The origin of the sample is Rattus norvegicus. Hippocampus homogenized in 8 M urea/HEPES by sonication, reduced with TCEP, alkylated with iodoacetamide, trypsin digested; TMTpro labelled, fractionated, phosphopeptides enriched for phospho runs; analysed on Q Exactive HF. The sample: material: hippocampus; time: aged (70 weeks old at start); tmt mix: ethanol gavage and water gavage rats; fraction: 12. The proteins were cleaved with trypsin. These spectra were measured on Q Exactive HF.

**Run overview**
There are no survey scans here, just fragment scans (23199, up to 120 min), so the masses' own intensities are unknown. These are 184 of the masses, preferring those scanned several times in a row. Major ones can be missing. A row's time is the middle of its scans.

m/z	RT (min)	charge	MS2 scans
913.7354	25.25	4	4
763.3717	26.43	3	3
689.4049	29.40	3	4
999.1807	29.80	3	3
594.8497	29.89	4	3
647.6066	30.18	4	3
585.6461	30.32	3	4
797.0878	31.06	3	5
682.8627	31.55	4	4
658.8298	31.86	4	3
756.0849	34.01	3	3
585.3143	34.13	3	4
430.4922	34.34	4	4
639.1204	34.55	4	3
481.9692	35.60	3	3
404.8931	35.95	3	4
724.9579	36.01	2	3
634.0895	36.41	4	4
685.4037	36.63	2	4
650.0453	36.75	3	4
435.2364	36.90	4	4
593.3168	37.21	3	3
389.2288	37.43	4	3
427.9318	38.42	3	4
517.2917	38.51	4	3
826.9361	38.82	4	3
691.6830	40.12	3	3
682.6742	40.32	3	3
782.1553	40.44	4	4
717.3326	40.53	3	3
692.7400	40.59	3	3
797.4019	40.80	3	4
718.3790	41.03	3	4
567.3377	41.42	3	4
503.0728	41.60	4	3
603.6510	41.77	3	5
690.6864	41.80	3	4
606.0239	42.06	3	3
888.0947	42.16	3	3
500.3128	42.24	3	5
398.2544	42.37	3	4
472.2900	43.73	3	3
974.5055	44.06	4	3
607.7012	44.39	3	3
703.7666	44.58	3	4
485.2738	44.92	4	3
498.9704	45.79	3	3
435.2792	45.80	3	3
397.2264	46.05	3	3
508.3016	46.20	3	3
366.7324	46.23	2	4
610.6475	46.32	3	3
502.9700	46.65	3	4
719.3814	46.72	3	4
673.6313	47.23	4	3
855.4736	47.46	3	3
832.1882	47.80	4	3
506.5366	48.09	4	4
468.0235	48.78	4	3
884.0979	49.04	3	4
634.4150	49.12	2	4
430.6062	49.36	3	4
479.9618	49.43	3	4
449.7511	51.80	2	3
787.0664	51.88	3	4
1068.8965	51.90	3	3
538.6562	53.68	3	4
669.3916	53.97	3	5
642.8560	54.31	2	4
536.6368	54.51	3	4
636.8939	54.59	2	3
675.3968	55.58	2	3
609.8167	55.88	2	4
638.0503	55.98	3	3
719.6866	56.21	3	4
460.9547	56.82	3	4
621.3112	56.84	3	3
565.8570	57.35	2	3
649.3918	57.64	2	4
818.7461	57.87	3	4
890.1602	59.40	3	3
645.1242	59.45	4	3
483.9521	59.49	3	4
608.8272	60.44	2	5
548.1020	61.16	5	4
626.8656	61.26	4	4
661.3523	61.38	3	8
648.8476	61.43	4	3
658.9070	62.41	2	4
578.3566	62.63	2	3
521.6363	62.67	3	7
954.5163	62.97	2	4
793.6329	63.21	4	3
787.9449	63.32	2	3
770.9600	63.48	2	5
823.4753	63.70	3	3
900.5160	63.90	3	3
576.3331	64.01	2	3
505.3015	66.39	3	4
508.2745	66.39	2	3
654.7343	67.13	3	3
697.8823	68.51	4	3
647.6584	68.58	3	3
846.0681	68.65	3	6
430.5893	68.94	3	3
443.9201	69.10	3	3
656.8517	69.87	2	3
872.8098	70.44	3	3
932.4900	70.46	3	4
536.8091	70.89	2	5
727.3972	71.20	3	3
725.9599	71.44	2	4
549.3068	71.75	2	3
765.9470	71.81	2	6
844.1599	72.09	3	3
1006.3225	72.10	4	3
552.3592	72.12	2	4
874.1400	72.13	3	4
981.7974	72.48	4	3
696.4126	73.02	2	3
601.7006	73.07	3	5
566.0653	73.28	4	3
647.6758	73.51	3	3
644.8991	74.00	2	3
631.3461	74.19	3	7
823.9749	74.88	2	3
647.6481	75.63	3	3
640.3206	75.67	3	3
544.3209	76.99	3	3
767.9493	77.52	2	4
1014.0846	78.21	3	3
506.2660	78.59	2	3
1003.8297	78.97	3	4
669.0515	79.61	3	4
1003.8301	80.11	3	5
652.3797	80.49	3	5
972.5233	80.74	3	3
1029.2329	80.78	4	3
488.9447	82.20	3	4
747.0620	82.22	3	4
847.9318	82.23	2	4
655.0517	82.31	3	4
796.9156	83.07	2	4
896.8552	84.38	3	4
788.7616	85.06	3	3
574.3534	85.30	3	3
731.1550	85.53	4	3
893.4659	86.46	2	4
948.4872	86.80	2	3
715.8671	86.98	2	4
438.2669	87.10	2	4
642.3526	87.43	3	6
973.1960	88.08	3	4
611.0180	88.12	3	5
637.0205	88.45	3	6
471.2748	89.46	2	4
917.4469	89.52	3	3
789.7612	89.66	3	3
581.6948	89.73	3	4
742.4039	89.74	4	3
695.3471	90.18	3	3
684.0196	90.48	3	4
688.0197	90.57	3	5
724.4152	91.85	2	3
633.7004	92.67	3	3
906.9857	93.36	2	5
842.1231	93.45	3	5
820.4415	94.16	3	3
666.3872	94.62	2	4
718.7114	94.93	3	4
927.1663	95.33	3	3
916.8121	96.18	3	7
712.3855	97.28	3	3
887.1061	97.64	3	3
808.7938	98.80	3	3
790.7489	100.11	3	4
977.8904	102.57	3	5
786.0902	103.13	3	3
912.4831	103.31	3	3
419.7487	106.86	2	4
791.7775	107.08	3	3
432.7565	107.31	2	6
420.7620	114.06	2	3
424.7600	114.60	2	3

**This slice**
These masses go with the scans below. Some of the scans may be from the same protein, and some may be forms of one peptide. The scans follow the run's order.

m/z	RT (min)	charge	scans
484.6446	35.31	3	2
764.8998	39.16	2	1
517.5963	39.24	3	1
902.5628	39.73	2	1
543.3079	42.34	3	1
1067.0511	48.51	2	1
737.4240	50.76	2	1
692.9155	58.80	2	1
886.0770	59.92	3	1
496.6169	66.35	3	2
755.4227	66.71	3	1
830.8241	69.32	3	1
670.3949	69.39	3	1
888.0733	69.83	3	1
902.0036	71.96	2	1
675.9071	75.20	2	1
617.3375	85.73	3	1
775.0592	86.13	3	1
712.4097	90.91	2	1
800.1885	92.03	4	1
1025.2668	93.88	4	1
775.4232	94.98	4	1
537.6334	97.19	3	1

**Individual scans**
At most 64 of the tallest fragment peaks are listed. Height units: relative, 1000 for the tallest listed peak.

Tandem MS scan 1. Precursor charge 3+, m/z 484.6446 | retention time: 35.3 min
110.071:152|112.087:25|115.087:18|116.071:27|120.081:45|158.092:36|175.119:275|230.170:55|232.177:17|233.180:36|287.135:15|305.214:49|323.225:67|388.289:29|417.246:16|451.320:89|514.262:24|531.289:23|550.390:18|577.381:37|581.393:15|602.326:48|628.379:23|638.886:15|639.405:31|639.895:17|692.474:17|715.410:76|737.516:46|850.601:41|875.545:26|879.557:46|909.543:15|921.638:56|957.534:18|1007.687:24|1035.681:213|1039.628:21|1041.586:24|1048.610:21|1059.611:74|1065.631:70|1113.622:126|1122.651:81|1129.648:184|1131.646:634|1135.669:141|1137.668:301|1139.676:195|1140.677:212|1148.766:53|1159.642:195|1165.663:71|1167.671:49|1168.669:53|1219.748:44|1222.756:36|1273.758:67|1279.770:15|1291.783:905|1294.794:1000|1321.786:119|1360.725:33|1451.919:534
Identified fragments: immonium R-NH3 at 112.087, y(1)-NH3 at 158.092, y(1) at 175.119, y(2)-NH3 at 287.135, cleaved tag at 305.214, y(3) at 417.246, y(4)-NH3 at 514.262, y(4) at 531.289, y(5) at 602.326, b(6)^2 at 639.405, y(6) at 715.410, b(1) at 737.516, b(2) at 850.601, b(3) at 921.638, a(4) at 1007.687, b(4) at 1035.681, b(5) at 1148.766, p at 1451.919
Candidates:
- [+304.2071]-K[+304.2071]IANIER (very likely, 90%)

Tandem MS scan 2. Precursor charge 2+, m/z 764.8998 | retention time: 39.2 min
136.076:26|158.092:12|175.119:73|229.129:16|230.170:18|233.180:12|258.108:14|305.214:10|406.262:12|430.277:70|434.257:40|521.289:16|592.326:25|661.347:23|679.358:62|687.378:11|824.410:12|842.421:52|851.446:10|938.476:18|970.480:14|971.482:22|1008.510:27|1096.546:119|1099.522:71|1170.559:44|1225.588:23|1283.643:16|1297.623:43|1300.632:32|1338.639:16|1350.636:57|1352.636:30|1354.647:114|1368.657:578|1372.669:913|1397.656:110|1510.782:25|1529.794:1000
Identified fragments: immonium Y at 136.076, y(1)-NH3 at 158.092, y(1) at 175.119, y(2)-NH3 at 229.129, cleaved tag at 305.214, a(1) at 406.262, y(4) at 430.277, b(1) at 434.257, b(2) at 521.289, b(3) at 592.326, b(4)-H2O at 661.347, b(4) at 679.358, y(6) at 687.378, b(5)-H2O at 824.410, b(5) at 842.421, b(6) at 970.480, y(9) at 1008.510, b(7) at 1099.522, b(8) at 1170.559, b(9) at 1283.643
Candidates:
- [+304.2071]-ESASYQEALAR (near certain, 99%)

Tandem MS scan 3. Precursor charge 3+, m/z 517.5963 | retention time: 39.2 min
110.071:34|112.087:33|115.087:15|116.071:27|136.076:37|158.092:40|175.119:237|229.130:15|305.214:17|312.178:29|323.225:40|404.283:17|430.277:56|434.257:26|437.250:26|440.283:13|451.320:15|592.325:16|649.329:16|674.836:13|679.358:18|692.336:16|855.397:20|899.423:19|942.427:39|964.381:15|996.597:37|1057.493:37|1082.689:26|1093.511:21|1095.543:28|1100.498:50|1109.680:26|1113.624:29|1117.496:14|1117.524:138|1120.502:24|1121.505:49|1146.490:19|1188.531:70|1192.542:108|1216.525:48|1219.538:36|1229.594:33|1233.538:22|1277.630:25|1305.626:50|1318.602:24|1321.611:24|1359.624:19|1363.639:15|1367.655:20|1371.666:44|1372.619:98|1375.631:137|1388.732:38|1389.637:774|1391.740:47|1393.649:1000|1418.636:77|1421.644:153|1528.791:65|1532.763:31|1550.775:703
Identified fragments: -
Candidates: none found

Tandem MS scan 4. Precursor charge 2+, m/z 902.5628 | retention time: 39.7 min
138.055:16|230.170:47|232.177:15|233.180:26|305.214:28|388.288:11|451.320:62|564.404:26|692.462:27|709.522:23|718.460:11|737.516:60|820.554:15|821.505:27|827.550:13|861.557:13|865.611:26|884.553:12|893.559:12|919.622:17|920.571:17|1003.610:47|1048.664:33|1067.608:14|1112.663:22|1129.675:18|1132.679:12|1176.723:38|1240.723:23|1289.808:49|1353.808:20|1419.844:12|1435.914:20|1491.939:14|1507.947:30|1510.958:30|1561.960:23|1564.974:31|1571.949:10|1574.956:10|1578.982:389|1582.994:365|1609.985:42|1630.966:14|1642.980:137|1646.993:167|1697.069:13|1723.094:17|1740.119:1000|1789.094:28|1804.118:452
Identified fragments: cleaved tag at 305.214, y(1) at 451.320, y(2) at 564.404, y(3) at 692.462, a(1) at 709.522, b(1) at 737.516, b(2)-CH4SO at 820.554, y(4) at 821.505, b(2) at 884.553, p-H2O^2 at 893.559, b(3)-CH4SO at 919.622, y(5) at 920.571, y(6)-CH4SO at 1003.610, b(4)-CH4SO at 1048.664, y(6) at 1067.608, b(4) at 1112.663, b(5)-CH4SO at 1176.723, b(5) at 1240.723, b(6)-CH4SO at 1289.808, b(6) at 1353.808, p at 1804.118
Candidates:
- [+304.2071]-K[+304.2071]M[+15.9949]VEQLK[+304.2071] (very likely, 90%)

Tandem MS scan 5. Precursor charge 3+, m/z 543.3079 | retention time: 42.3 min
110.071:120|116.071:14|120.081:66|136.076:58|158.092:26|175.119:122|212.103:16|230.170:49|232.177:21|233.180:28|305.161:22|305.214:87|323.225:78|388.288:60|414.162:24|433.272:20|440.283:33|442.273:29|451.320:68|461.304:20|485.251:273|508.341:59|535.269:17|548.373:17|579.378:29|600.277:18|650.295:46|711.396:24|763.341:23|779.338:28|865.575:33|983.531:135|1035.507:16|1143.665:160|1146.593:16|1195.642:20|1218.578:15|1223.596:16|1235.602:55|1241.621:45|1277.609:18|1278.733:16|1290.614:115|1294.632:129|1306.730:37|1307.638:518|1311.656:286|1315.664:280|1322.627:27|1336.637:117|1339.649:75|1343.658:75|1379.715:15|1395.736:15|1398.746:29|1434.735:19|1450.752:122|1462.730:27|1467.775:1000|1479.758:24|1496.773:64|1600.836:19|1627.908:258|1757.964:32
Identified fragments: immonium F at 120.081, immonium Y at 136.076, y(1)-NH3 at 158.092, y(1) at 175.119, y(2)-NH3 at 305.161, cleaved tag at 305.214, b(1) at 433.272, y(3) at 485.251, y(4) at 600.277, y(5) at 763.341, b(2) at 865.575, b(4) at 1143.665, y(6) at 1195.642, a(5) at 1278.733, b(5) at 1306.730, p at 1627.908
Candidates:
- [+304.2071]-QK[+304.2071]YDYFR (near certain, 99%)

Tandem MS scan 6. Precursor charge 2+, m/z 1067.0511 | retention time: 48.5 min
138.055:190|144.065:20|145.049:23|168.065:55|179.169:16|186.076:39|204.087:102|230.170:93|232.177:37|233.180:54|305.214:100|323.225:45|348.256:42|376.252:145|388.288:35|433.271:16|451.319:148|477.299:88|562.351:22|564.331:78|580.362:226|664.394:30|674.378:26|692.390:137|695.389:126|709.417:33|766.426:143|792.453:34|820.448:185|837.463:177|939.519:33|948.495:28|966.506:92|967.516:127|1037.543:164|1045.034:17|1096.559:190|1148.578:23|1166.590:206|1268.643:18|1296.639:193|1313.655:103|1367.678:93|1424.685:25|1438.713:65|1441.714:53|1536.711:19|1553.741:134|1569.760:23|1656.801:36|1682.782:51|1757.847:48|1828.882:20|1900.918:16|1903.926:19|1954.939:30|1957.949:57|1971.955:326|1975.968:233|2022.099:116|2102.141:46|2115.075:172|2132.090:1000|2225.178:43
Identified fragments: cleaved tag at 305.214, a(1) at 348.256, b(1) at 376.252, y(1) at 451.319, b(2) at 477.299, y(2)-H2O at 562.351, b(3) at 564.331, y(2) at 580.362, a(4) at 664.394, b(4)-H2O at 674.378, b(4) at 692.390, y(3) at 695.389, y(4) at 766.426, a(5) at 792.453, b(5) at 820.448, y(5) at 837.463, a(6) at 939.519, y(6)-H2O at 948.495, y(6) at 966.506, b(6) at 967.516, y(7) at 1037.543, b(7) at 1096.559, y(8)-H2O at 1148.578, y(8) at 1166.590, a(9) at 1268.643, b(9) at 1296.639, y(9) at 1313.655, b(10) at 1367.678, y(10)-NH3 at 1424.685, b(11) at 1438.713, y(10) at 1441.714, b(12)-NH3 at 1536.711, b(12) at 1553.741, y(11) at 1569.760, y(12) at 1656.801, b(13) at 1682.782, y(13) at 1757.847
Candidates:
- [+304.2071]-ATSQQFEAEAADEK[+304.2071] (near certain, 99%)

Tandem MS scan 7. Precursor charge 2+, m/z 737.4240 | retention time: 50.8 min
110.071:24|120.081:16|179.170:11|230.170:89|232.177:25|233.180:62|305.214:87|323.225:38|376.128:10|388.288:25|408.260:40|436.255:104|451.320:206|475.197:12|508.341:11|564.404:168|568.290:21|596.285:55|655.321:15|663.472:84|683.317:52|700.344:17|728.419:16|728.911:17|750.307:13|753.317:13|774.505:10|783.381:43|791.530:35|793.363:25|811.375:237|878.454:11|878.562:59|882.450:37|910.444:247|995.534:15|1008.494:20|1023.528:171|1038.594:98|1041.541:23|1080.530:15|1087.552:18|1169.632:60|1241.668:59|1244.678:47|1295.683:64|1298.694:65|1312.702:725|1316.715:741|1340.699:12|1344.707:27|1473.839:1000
Identified fragments: cleaved tag at 305.214, internal-C[+57.0215]SQ at 376.128, a(1) at 408.260, b(1) at 436.255, y(1) at 451.320, internal-C[+57.0215]SQV at 475.197, y(2) at 564.404, a(2) at 568.290, b(2) at 596.285, a(3) at 655.321, y(3) at 663.472, b(3) at 683.317, p-H2O^2 at 728.419, p-NH3^2 at 728.911, y(4)-NH3 at 774.505, a(4) at 783.381, y(4) at 791.530, b(4)-H2O at 793.363, b(4) at 811.375, y(5) at 878.562, a(5) at 882.450, b(5) at 910.444, a(6) at 995.534, b(6) at 1023.528, y(6) at 1038.594, p at 1473.839
Candidates:
- [+304.2071]-MC[+57.0215]SQVLK[+304.2071] (near certain, 99%)

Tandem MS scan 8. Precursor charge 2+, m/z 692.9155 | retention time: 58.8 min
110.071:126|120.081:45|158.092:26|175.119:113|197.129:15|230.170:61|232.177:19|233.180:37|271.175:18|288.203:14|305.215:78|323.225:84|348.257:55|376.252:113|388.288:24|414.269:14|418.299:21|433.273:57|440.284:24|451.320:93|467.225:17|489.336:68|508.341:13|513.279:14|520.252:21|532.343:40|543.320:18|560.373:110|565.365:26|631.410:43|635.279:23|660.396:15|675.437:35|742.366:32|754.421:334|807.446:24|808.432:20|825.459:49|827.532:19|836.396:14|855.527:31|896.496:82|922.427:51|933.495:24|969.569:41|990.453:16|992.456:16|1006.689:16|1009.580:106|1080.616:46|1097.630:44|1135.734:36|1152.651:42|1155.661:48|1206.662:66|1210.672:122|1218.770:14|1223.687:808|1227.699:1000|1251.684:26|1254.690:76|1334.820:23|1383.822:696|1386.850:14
Identified fragments: y(1)-NH3 at 158.092, y(1) at 175.119, y(2)-NH3 at 271.175, y(2) at 288.203, cleaved tag at 305.215, a(1) at 348.257, b(1) at 376.252, internal-E[-18.0106]LNQ at 467.225, b(2) at 489.336, y(4)-NH3 at 513.279, b(3) at 560.373, b(4) at 631.410, y(6) at 754.421, y(7)-H2O at 807.446, y(7)-NH3 at 808.432, y(7) at 825.459, a(6) at 827.532, b(6) at 855.527, y(8) at 896.496, b(7) at 969.569, y(9) at 1009.580, b(8) at 1097.630
Candidates:
- [+304.2071]-ALAAE[-18.0106]LNQLR (very likely, 90%)

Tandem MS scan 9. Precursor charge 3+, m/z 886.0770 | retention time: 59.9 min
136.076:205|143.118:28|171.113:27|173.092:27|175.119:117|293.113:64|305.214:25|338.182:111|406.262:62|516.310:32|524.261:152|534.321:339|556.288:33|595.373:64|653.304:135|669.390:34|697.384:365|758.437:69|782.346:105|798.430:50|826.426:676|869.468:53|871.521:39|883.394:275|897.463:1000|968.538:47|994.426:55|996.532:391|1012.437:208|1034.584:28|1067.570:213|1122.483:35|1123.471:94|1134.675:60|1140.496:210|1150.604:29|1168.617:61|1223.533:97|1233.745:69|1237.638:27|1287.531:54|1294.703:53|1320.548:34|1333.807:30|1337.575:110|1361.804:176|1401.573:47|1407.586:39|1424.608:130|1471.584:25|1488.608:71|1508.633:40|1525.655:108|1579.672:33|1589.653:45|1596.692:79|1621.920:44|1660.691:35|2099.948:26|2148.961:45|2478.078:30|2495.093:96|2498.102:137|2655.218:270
Identified fragments: immonium Y at 136.076, internal-AV-CO at 143.118, internal-AV at 171.113, internal-AT at 173.092, y(1) at 175.119, internal-YE at 293.113, cleaved tag at 305.214, y(2) at 338.182, b(1) at 406.262, b(2)-H2O at 516.310, y(3) at 524.261, b(2) at 534.321, y(4) at 653.304, a(3) at 669.390, b(3) at 697.384, y(5) at 782.346, a(4) at 798.430, b(4) at 826.426, a(5) at 869.468, y(6) at 883.394, b(5) at 897.463, a(6) at 968.538, y(7)-H2O at 994.426, b(6) at 996.532, y(7) at 1012.437, b(7) at 1067.570, y(8)-H2O at 1122.483, y(8)-NH3 at 1123.471, y(8) at 1140.496, b(8)-H2O at 1150.604, b(8) at 1168.617, y(9)-CH4SO at 1223.533, b(9)-H2O at 1237.638, y(9) at 1287.531, y(10)-CH4SO at 1337.575, y(10) at 1401.573, y(11)-CH4SO at 1424.608, y(11)-NH3 at 1471.584, y(11) at 1488.608, y(12)-CH4SO at 1525.655, y(12) at 1589.653, y(13)-CH4SO at 1596.692, y(13) at 1660.691
Candidates:
- [+304.2071]-TQYEAVATSNM[+15.9949]QETEEWYR (near certain, 99%)

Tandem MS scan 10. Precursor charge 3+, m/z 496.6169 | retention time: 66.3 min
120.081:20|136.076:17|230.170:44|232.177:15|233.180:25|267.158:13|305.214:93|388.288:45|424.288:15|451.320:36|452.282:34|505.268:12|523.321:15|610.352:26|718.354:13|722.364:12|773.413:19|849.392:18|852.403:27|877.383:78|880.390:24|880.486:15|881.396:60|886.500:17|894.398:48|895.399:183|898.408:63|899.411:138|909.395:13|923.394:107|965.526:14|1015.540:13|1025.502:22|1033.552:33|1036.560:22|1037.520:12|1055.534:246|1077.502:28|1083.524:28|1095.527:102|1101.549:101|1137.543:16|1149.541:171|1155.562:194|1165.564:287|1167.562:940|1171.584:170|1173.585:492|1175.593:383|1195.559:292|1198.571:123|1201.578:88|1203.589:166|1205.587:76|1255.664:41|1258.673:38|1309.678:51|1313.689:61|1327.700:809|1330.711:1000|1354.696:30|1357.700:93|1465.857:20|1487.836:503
Identified fragments: immonium F at 120.081, immonium Y at 136.076, cleaved tag at 305.214, a(1) at 424.288, y(1) at 451.320, b(1) at 452.282, b(2) at 523.321, b(3) at 610.352, b(4) at 773.413, b(5) at 886.500, y(5) at 965.526, y(6) at 1036.560, b(6) at 1037.520, p at 1487.836
Candidates:
- [+304.2071]-FASYIEK[+304.2071] with a sodium ion in place of a proton (+21.982 Da) (unlocalised) (toss-up, 40%)

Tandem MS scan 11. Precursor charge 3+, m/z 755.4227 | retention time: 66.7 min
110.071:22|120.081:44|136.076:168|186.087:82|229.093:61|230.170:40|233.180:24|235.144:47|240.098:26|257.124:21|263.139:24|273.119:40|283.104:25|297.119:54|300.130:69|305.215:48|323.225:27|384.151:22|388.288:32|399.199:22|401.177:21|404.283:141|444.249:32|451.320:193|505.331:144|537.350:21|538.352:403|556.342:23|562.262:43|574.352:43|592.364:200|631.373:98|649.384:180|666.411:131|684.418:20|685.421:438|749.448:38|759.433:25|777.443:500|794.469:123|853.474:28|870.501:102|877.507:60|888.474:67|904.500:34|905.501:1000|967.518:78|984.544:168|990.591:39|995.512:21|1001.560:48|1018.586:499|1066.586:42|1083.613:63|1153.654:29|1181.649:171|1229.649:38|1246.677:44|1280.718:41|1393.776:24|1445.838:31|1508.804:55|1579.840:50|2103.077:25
Identified fragments: immonium F at 120.081, immonium Y at 136.076, internal-GQ at 186.087, internal-NN at 229.093, internal-YV-CO at 235.144, internal-QQ at 257.124, internal-YV at 263.139, internal-SGQ at 273.119, internal-NNA at 300.130, cleaved tag at 305.215, internal-VNNA at 399.199, internal-SGQQ at 401.177, b(1) at 404.283, y(1) at 451.320, b(2) at 505.331, y(2) at 538.352, b(3)-H2O at 574.352, b(3) at 592.364, b(4)-H2O at 631.373, b(4) at 649.384, y(3) at 685.421, a(5) at 749.448, b(5)-H2O at 759.433, b(5) at 777.443, y(5)-NH3 at 853.474, y(5) at 870.501, a(6) at 877.507, b(6)-NH3 at 888.474, b(6) at 905.501, y(6)-NH3 at 967.518, y(6) at 984.544, a(7) at 990.591, b(7)-NH3 at 1001.560, b(7) at 1018.586, y(7)-NH3 at 1066.586, y(7) at 1083.613, a(8) at 1153.654, b(8) at 1181.649, y(8)-NH3 at 1229.649, y(8) at 1246.677, b(9) at 1280.718, b(11) at 1508.804, b(12) at 1579.840
Candidates:
- [+304.2071]-VTSGQQIYVNNAFSK[+304.2071] (near certain, 99%)

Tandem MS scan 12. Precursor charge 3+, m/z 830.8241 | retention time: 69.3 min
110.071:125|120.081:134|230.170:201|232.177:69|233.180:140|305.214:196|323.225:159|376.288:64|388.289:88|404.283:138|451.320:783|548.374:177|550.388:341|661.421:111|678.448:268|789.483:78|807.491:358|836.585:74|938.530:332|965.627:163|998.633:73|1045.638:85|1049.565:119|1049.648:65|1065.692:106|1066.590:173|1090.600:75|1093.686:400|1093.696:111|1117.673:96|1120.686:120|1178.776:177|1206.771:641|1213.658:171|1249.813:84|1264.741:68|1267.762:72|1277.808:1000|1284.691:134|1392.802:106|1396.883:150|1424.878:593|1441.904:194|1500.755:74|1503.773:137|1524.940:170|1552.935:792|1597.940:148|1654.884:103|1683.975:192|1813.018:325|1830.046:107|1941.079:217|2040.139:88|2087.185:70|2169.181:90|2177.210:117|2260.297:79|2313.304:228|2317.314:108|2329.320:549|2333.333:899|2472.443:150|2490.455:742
Identified fragments: immonium F at 120.081, cleaved tag at 305.214, a(1) at 376.288, b(1) at 404.283, y(1) at 451.320, y(2) at 550.388, y(3)-NH3 at 661.421, y(3) at 678.448, y(4)-H2O at 789.483, y(4) at 807.491, b(2) at 836.585, y(5) at 938.530, b(3) at 965.627, y(6)-NH3 at 1049.565, a(4) at 1065.692, y(6) at 1066.590, b(4) at 1093.686, a(5) at 1178.776, b(5) at 1206.771, y(7) at 1213.658, a(6) at 1249.813, b(6) at 1277.808, y(8) at 1284.691, a(7) at 1396.883, b(7) at 1424.878, a(8) at 1524.940, b(8) at 1552.935, y(11) at 1654.884, b(9) at 1683.975, b(10) at 1813.018, b(11) at 1941.079, b(12) at 2040.139, y(12) at 2087.185, p at 2490.455
Candidates:
- [+304.2071]-VK[+304.2071]EQLAFQMEQVK[+304.2071] (near certain, 99%)

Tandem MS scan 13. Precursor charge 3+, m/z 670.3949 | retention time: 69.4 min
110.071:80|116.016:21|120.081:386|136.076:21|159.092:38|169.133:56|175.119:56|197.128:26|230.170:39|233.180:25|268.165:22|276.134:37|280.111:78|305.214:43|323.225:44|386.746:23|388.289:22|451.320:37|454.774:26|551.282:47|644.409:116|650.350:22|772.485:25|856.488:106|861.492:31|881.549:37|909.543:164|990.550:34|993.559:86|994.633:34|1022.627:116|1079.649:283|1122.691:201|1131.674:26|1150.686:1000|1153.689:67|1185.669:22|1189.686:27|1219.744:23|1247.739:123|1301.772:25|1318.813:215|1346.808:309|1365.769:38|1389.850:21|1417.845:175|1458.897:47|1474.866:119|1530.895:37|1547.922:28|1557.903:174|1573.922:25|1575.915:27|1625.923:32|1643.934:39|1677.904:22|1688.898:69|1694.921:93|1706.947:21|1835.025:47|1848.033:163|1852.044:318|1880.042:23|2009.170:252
Identified fragments: y(1) at 175.119, cleaved tag at 305.214, b(2) at 551.282, y(6) at 644.409, b(3) at 650.350, y(8) at 856.488, b(11)^2 at 861.492, b(5) at 1153.689, b(7) at 1365.769, y(11) at 1458.897, y(12) at 1573.922, p at 2009.170
Candidates:
- [+304.2071]-MDVAK[+304.2071]PDLTAALR (very likely, 90%)

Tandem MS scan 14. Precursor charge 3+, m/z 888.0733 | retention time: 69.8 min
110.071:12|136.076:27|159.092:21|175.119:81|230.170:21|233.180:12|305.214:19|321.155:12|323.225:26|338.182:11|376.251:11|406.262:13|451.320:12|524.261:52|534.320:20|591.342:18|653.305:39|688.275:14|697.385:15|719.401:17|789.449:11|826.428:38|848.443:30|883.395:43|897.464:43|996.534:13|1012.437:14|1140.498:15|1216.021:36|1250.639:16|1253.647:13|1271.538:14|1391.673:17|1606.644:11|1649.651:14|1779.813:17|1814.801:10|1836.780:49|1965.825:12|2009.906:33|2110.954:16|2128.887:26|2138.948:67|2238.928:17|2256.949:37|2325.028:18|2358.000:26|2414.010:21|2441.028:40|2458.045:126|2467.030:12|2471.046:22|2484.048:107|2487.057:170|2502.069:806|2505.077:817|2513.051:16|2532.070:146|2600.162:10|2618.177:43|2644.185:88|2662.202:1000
Identified fragments: -
Candidates: no peptide assigned

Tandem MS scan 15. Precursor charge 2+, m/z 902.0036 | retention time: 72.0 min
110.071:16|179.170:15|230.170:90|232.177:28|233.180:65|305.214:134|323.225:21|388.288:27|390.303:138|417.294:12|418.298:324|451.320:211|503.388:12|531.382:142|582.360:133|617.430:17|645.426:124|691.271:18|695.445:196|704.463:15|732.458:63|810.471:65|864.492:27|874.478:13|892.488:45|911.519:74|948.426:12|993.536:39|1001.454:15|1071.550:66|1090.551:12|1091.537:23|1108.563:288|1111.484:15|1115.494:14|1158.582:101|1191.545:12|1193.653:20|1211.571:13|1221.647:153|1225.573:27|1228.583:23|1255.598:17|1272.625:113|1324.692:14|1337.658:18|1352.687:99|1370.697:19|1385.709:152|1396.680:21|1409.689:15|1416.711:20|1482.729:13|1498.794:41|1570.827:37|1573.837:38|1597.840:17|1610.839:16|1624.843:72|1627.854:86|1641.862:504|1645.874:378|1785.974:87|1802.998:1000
Identified fragments: cleaved tag at 305.214, a(1) at 390.303, b(1) at 418.298, y(1) at 451.320, a(2) at 503.388, b(2) at 531.382, y(2) at 582.360, a(3) at 617.430, b(3) at 645.426, y(3) at 695.445, a(4) at 704.463, b(4) at 732.458, y(4) at 810.471, a(5) at 864.492, b(5)-H2O at 874.478, b(5) at 892.488, y(5) at 911.519, b(6) at 993.536, y(6) at 1071.550, b(7)-H2O at 1090.551, b(7)-NH3 at 1091.537, b(7) at 1108.563, y(7) at 1158.582, a(8) at 1193.653, b(8) at 1221.647, y(8)-NH3 at 1255.598, y(8) at 1272.625, a(9) at 1324.692, b(9) at 1352.687, y(9) at 1385.709, p at 1802.998
Candidates:
- [+304.2071]-ILNSC[+57.0215]TDLMK[+304.2071] (near certain, 99%)

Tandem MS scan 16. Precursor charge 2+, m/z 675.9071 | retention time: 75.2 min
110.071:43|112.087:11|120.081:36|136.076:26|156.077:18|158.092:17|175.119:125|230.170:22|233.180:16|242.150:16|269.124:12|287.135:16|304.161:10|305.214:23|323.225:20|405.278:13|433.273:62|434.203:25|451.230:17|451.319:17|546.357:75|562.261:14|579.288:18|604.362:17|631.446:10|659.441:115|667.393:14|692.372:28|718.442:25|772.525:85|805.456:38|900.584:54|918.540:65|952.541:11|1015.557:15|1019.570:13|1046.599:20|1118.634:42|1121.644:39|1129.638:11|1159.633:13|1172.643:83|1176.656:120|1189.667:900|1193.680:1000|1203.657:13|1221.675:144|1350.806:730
Identified fragments: immonium R-NH3 at 112.087, immonium F at 120.081, y(1)-NH3 at 158.092, y(1) at 175.119, y(2)-NH3 at 287.135, y(2) at 304.161, cleaved tag at 305.214, a(1) at 405.278, b(1) at 433.273, y(3)-NH3 at 434.203, y(3) at 451.230, b(2) at 546.357, y(4)-NH3 at 562.261, y(4) at 579.288, a(3) at 631.446, b(3) at 659.441, p-NH3^2 at 667.393, y(5) at 692.372, b(4) at 772.525, y(6) at 805.456, b(5) at 900.584, y(7) at 918.540, p at 1350.806
Candidates:
- [+304.2071]-QLLLQFER (near certain, 99%)

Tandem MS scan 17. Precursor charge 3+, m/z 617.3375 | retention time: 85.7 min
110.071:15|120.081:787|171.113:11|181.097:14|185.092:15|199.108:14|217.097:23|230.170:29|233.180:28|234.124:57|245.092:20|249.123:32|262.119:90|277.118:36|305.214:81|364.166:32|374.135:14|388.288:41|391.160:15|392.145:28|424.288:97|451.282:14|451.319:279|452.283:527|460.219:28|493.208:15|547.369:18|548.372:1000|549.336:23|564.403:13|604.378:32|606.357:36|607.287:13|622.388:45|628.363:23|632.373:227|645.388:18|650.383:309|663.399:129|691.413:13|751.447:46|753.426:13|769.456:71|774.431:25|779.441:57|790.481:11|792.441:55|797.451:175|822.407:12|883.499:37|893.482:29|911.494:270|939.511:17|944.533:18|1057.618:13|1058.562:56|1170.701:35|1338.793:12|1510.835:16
Identified fragments: immonium F at 120.081, internal-PT-CO at 171.113, internal-PT-H2O at 181.097, internal-PT at 199.108, internal-FN-CO at 234.124, internal-TF at 249.123, internal-FN at 262.119, internal-FE at 277.118, cleaved tag at 305.214, internal-FED-H2O at 374.135, internal-NFE at 391.160, internal-FED at 392.145, a(1) at 424.288, y(1) at 451.319, b(1) at 452.283, internal-PTFN at 460.219, y(2) at 548.372, b(2) at 549.336, internal-PTFNF at 607.287, a(3) at 622.388, b(3)-H2O at 632.373, y(3)-H2O at 645.388, b(3) at 650.383, y(3) at 663.399, a(4) at 769.456, y(4)-H2O at 774.431, b(4)-H2O at 779.441, y(4) at 792.441, b(4) at 797.451, a(5) at 883.499, b(5)-H2O at 893.482, b(5) at 911.494, y(5) at 939.511, b(6) at 1058.562
Candidates:
- [+304.2071]-FPTFNFEDPK[+304.2071] (near certain, 99%)

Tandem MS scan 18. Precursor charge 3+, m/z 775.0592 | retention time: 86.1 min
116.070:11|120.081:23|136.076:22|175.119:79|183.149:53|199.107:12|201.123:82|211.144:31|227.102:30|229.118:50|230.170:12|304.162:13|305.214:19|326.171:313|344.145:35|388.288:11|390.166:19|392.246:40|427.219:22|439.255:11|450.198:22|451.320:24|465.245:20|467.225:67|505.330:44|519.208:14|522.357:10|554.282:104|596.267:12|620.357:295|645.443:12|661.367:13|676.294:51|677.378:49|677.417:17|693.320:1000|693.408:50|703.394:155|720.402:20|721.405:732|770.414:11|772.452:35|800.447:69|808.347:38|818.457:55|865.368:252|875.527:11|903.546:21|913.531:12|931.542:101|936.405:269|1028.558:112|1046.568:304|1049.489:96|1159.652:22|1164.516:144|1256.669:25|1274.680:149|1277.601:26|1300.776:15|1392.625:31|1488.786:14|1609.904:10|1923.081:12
Identified fragments: immonium Y at 136.076, y(1) at 175.119, internal-PL-CO at 183.149, internal-TP at 199.107, internal-LD-CO at 201.123, internal-PL at 211.144, internal-PE at 227.102, internal-LD at 229.118, y(2) at 304.162, cleaved tag at 305.214, internal-PLD at 326.171, internal-DID at 344.145, internal-PEY at 390.166, b(1) at 392.246, internal-LDTP at 427.219, internal-PLDI at 439.255, y(3)-NH3 at 450.198, y(3) at 467.225, b(2) at 505.330, internal-PEYE at 519.208, internal-PLDID at 554.282, y(4) at 596.267, b(3) at 620.357, y(5)-NH3 at 676.294, y(5) at 693.320, a(4) at 693.408, b(4)-H2O at 703.394, b(4) at 721.405, b(5)-H2O at 800.447, y(6) at 808.347, b(5) at 818.457, y(7) at 865.368, a(6) at 903.546, b(6)-H2O at 913.531, b(6) at 931.542, y(8) at 936.405, b(7)-H2O at 1028.558, b(7) at 1046.568, y(9) at 1049.489, b(8) at 1159.652, y(10) at 1164.516, b(9)-H2O at 1256.669, b(9) at 1274.680, y(11) at 1277.601, y(12) at 1392.625
Candidates:
- [+304.2071]-SLDTPLDIDIAGDPEYER (near certain, 99%)

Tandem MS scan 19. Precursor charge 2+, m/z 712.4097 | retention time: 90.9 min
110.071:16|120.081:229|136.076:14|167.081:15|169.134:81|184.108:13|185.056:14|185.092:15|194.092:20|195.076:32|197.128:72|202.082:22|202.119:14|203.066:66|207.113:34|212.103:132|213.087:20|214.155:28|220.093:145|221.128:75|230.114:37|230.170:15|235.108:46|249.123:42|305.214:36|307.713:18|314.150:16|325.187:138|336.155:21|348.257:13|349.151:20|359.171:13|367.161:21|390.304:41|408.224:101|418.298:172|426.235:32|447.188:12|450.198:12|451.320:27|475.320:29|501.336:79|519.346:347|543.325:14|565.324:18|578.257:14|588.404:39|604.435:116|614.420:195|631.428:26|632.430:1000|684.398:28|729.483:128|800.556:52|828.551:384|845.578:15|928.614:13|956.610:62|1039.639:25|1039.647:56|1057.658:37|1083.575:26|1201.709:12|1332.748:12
Identified fragments: immonium F at 120.081, internal-PV-CO at 169.134, internal-PV at 197.128, y(2)-H2O at 202.082, internal-QT-CO at 202.119, y(2)-NH3 at 203.066, internal-FS-CO at 207.113, internal-QT-H2O at 212.103, y(2) at 220.093, internal-TF-CO at 221.128, internal-QT at 230.114, internal-FS at 235.108, internal-TF at 249.123, cleaved tag at 305.214, internal-PVQ at 325.187, internal-TFS at 336.155, y(3)-H2O at 349.151, y(3) at 367.161, a(1) at 390.304, b(1) at 418.298, internal-PVQT at 426.235, y(4)-H2O at 450.198, b(2)-H2O at 501.336, b(2) at 519.346, y(5)-H2O at 578.257, a(3) at 604.435, b(3)-H2O at 614.420, b(3) at 632.430, b(4) at 729.483, a(5) at 800.556, b(5) at 828.551, a(6) at 928.614, b(6) at 956.610, b(7)-H2O at 1039.647, b(7) at 1057.658
Candidates:
- [+304.2071]-ITIPVQTFSN (near certain, 99%)

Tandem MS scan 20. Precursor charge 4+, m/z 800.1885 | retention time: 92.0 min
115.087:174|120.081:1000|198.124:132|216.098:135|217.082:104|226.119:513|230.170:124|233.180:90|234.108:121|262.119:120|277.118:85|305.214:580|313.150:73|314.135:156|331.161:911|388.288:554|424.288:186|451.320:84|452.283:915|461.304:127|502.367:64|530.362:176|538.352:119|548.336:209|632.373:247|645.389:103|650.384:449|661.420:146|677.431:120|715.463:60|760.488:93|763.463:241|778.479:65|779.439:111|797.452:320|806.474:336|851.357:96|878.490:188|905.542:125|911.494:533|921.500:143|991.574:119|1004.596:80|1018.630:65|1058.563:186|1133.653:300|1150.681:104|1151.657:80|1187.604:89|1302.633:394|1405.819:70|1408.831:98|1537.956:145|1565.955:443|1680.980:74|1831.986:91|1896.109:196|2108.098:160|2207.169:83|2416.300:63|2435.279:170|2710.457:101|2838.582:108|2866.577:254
Relative to scan 17, this peptide measures about 1347.73 Da heavier. Shared peaks include that scan's b(1), b(3), b(4), b(5) and b(6). Shifted by that mass: that scan's y(2) to 1896.109 (y(11) here).
Identified fragments: immonium F at 120.081, internal-PQ-CO at 198.124, y(2)-H2O at 216.098, y(2)-NH3 at 217.082, internal-PQ at 226.119, y(2) at 234.108, internal-FN at 262.119, internal-FE at 277.118, cleaved tag at 305.214, y(3)-H2O at 313.150, y(3)-NH3 at 314.135, y(3) at 331.161, a(1) at 424.288, b(1) at 452.283, internal-PK[+304.2071]-CO at 502.367, internal-PK[+304.2071] at 530.362, internal-DK[+304.2071] at 548.336, b(3)-H2O at 632.373, internal-DPK[+304.2071] at 645.389, b(3) at 650.384, internal-LDK[+304.2071] at 661.420, internal-PK[+304.2071]F at 677.431, internal-VLDK[+304.2071] at 760.488, y(4) at 763.463, b(4)-H2O at 779.439, b(4) at 797.452, internal-PK[+304.2071]FE at 806.474, y(5) at 878.490, internal-PK[+304.2071]FEV at 905.542, b(5) at 911.494, y(6) at 991.574, internal-PK[+304.2071]FEVL at 1018.630, b(6) at 1058.563, b(7) at 1187.604, b(8) at 1302.633, b(10) at 1831.986, y(11) at 1896.109, b(12) at 2108.098, b(13) at 2207.169, b(15) at 2435.279
Candidates:
- [+304.2071]-FPTFNFEDPK[+304.2071]FEVLDK[+304.2071]PQS (near certain, 99%)

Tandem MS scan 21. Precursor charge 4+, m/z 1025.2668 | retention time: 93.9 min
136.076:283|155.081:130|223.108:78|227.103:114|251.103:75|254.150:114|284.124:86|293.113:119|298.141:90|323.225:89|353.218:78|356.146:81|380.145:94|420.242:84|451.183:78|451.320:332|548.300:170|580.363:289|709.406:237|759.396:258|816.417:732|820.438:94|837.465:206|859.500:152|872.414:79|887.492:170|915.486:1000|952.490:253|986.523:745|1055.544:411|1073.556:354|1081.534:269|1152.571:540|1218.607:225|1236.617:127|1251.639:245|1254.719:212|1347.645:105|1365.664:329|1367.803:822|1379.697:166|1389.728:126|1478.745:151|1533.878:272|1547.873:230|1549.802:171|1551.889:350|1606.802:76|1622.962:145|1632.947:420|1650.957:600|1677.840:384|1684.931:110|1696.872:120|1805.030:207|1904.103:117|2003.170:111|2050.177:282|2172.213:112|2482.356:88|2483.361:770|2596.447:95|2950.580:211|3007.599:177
Identified fragments: immonium Y at 136.076, internal-GP at 155.081, internal-SY-CO at 223.108, internal-PE at 227.103, internal-SY at 251.103, internal-GPE at 284.124, internal-YE at 293.113, internal-PEA at 298.141, internal-SYE at 380.145, b(1) at 420.242, internal-ASYE at 451.183, y(1) at 451.320, b(3) at 548.300, y(2) at 580.363, y(3) at 709.406, b(5) at 759.396, b(6) at 816.417, y(4)-NH3 at 820.438, y(4) at 837.465, a(7) at 887.492, b(7) at 915.486, y(5) at 952.490, b(8) at 986.523, b(9)-H2O at 1055.544, b(9) at 1073.556, y(6) at 1081.534, y(7) at 1152.571, b(10)-H2O at 1218.607, b(10) at 1236.617, y(8) at 1251.639, b(11)-H2O at 1347.645, b(11) at 1365.664, y(9) at 1379.697, b(12) at 1478.745, y(11) at 1549.802, b(13) at 1606.802, b(14) at 1677.840, y(12) at 1696.872
Candidates:
- [+304.2071]-DAGPNGVASYELQAGPEAQELFGLQVAEDQEEK[+304.2071] (near certain, 99%)

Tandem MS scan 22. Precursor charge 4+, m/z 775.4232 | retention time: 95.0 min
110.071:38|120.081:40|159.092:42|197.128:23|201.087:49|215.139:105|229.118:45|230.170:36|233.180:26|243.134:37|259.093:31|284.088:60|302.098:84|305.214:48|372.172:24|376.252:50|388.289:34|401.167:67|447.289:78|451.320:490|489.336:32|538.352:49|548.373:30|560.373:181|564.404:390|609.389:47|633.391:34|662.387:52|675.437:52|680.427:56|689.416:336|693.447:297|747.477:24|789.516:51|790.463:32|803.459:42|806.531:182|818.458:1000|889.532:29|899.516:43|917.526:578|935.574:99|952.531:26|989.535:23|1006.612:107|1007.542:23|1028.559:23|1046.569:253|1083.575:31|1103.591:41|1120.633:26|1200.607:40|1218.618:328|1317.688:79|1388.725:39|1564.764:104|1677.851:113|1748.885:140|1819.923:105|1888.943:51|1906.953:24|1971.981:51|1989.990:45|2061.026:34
Identified fragments: immonium H at 110.071, cleaved tag at 305.214, y(1) at 451.320, y(2) at 538.352, y(3) at 609.389, y(4) at 680.427, b(5) at 952.531, b(10) at 1564.764, b(11) at 1677.851, b(12) at 1748.885, b(13) at 1819.923, b(14)-H2O at 1888.943, b(14) at 1906.953, b(15)-H2O at 1989.990, b(16)-H2O at 2061.026
Candidates:
- [+304.2071]-YEELIVC[+57.0215]SHEIAASTAQLVAASK[+304.2071] (very likely, 90%)
Likely interfering peptide: [+304.2071]-AALEEVEGDVAELELK[+304.2071] (3+), giving b(2) at 447.289, b(3) at 560.373, y(2) at 564.404, b(4) at 689.416, y(3) at 693.447, y(4) at 806.531, b(5) at 818.458, b(6) at 917.526, y(5) at 935.574, y(6) at 1006.612, b(7) at 1046.569, b(8) at 1103.591, b(9) at 1218.618, b(10) at 1317.688, b(11) at 1388.725

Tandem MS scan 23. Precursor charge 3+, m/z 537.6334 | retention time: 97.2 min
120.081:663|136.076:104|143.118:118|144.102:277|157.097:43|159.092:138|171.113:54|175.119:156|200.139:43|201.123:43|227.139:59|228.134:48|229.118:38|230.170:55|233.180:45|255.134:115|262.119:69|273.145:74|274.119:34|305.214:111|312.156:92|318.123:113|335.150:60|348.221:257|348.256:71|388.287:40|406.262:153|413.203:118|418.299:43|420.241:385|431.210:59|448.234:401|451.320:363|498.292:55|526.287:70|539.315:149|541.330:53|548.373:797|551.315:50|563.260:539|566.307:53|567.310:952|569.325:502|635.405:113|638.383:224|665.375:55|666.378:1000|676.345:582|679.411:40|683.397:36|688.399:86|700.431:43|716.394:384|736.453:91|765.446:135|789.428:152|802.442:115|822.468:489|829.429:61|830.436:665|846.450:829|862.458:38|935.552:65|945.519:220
Identified fragments: immonium F at 120.081, internal-GL-CO at 143.118, internal-VG at 157.097, internal-GL at 171.113, y(1) at 175.119, internal-LD-CO at 201.123, internal-LD at 229.118, cleaved tag at 305.214, y(2)-NH3 at 318.123, y(2) at 335.150, b(1) at 420.241, y(3)-NH3 at 431.210, y(3) at 448.234, a(2) at 539.315, y(4) at 563.260, b(2) at 567.310, a(3) at 638.383, b(3) at 666.378, y(5) at 676.345, b(4) at 765.446, y(6) at 789.428, b(5) at 822.468, y(7)-NH3 at 829.429, y(7) at 846.450, b(6) at 935.552, y(8) at 945.519
Candidates:
- [+304.2071]-DFVVGLLDLC[+57.0215]R (near certain, 99%)

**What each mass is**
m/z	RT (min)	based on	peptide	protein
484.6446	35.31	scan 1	[+304.2071]-K[+304.2071]IANIER	Nwd2
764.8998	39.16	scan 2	[+304.2071]-ESASYQEALAR	Gfap
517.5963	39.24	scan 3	unassigned	-
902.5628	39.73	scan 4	[+304.2071]-K[+304.2071]M[+15.9949]VEQLK[+304.2071]	Gng3
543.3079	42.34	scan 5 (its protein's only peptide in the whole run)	[+304.2071]-QK[+304.2071]YDYFR	Nedd4l (rests on one peptide)
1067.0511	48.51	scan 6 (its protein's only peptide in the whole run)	[+304.2071]-ATSQQFEAEAADEK[+304.2071]	Ttc33 (rests on one peptide)
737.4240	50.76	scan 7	[+304.2071]-MC[+57.0215]SQVLK[+304.2071]	Nwd2
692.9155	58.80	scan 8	[+304.2071]-ALAAE[-18.0106]LNQLR	Gfap
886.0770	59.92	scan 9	[+304.2071]-TQYEAVATSNM[+15.9949]QETEEWYR	Gfap
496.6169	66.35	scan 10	[+304.2071]-FASYIEK[+304.2071] plus a sodium ion in place of a proton (+21.982 Da), site not determined (only a guess)	Gfap, if the peptide is right
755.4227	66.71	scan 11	[+304.2071]-VTSGQQIYVNNAFSK[+304.2071]	Nwd2
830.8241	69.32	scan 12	[+304.2071]-VK[+304.2071]EQLAFQMEQVK[+304.2071]	Hip1r
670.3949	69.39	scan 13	[+304.2071]-MDVAK[+304.2071]PDLTAALR	Gfap
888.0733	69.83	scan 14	unassigned	-
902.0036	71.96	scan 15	[+304.2071]-ILNSC[+57.0215]TDLMK[+304.2071]	Hip1r
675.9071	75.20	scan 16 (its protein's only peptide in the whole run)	[+304.2071]-QLLLQFER	Pi4k2a (rests on one peptide)
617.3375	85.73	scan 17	[+304.2071]-FPTFNFEDPK[+304.2071]	Atp5pf
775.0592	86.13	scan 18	[+304.2071]-SLDTPLDIDIAGDPEYER	Pcdh1
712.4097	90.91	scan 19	[+304.2071]-ITIPVQTFSN	Gfap
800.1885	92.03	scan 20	[+304.2071]-FPTFNFEDPK[+304.2071]FEVLDK[+304.2071]PQS	Atp5pf
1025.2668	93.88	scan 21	[+304.2071]-DAGPNGVASYELQAGPEAQELFGLQVAEDQEEK[+304.2071]	Pcdh1
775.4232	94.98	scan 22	[+304.2071]-YEELIVC[+57.0215]SHEIAASTAQLVAASK[+304.2071]	Hip1r
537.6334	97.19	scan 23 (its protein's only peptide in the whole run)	[+304.2071]-DFVVGLLDLC[+57.0215]R	Trpc6 (rests on one peptide)

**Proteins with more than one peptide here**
- Scans 1, 7 and 11: 3 peptides of NACHT and WD repeat domain containing 2 (Nwd2, A0A0G2JZT1). These scans cover residues 274-280, 588-594 and 604-618 of its 1754 residues.
- Scans 2, 8, 9, 13 and 19: 5 peptides of Glial fibrillary acidic protein (Gfap, P47819). These scans cover residues 94-103, 222-234, 238-256, 318-328 and 375-384 of its 430 residues. Scan 10 may belong here too.
- Scans 12, 15 and 22: 3 peptides of Huntingtin-interacting protein 1-related protein (Hip1r, Q99PW9). These scans cover residues 500-512, 834-843 and 911-933 of its 1079 residues.
- Scans 17 and 20: 2 peptides of ATP synthase peripheral stalk subunit F6, mitochondrial (Atp5pf, P21571). These scans cover residues 90-108 of its 108 residues.
- Scans 18 and 21: 2 peptides of Protocadherin 1 (Pcdh1, A0A8I5XVV3). These scans cover residues 189-221 and 822-839 of its 1231 residues.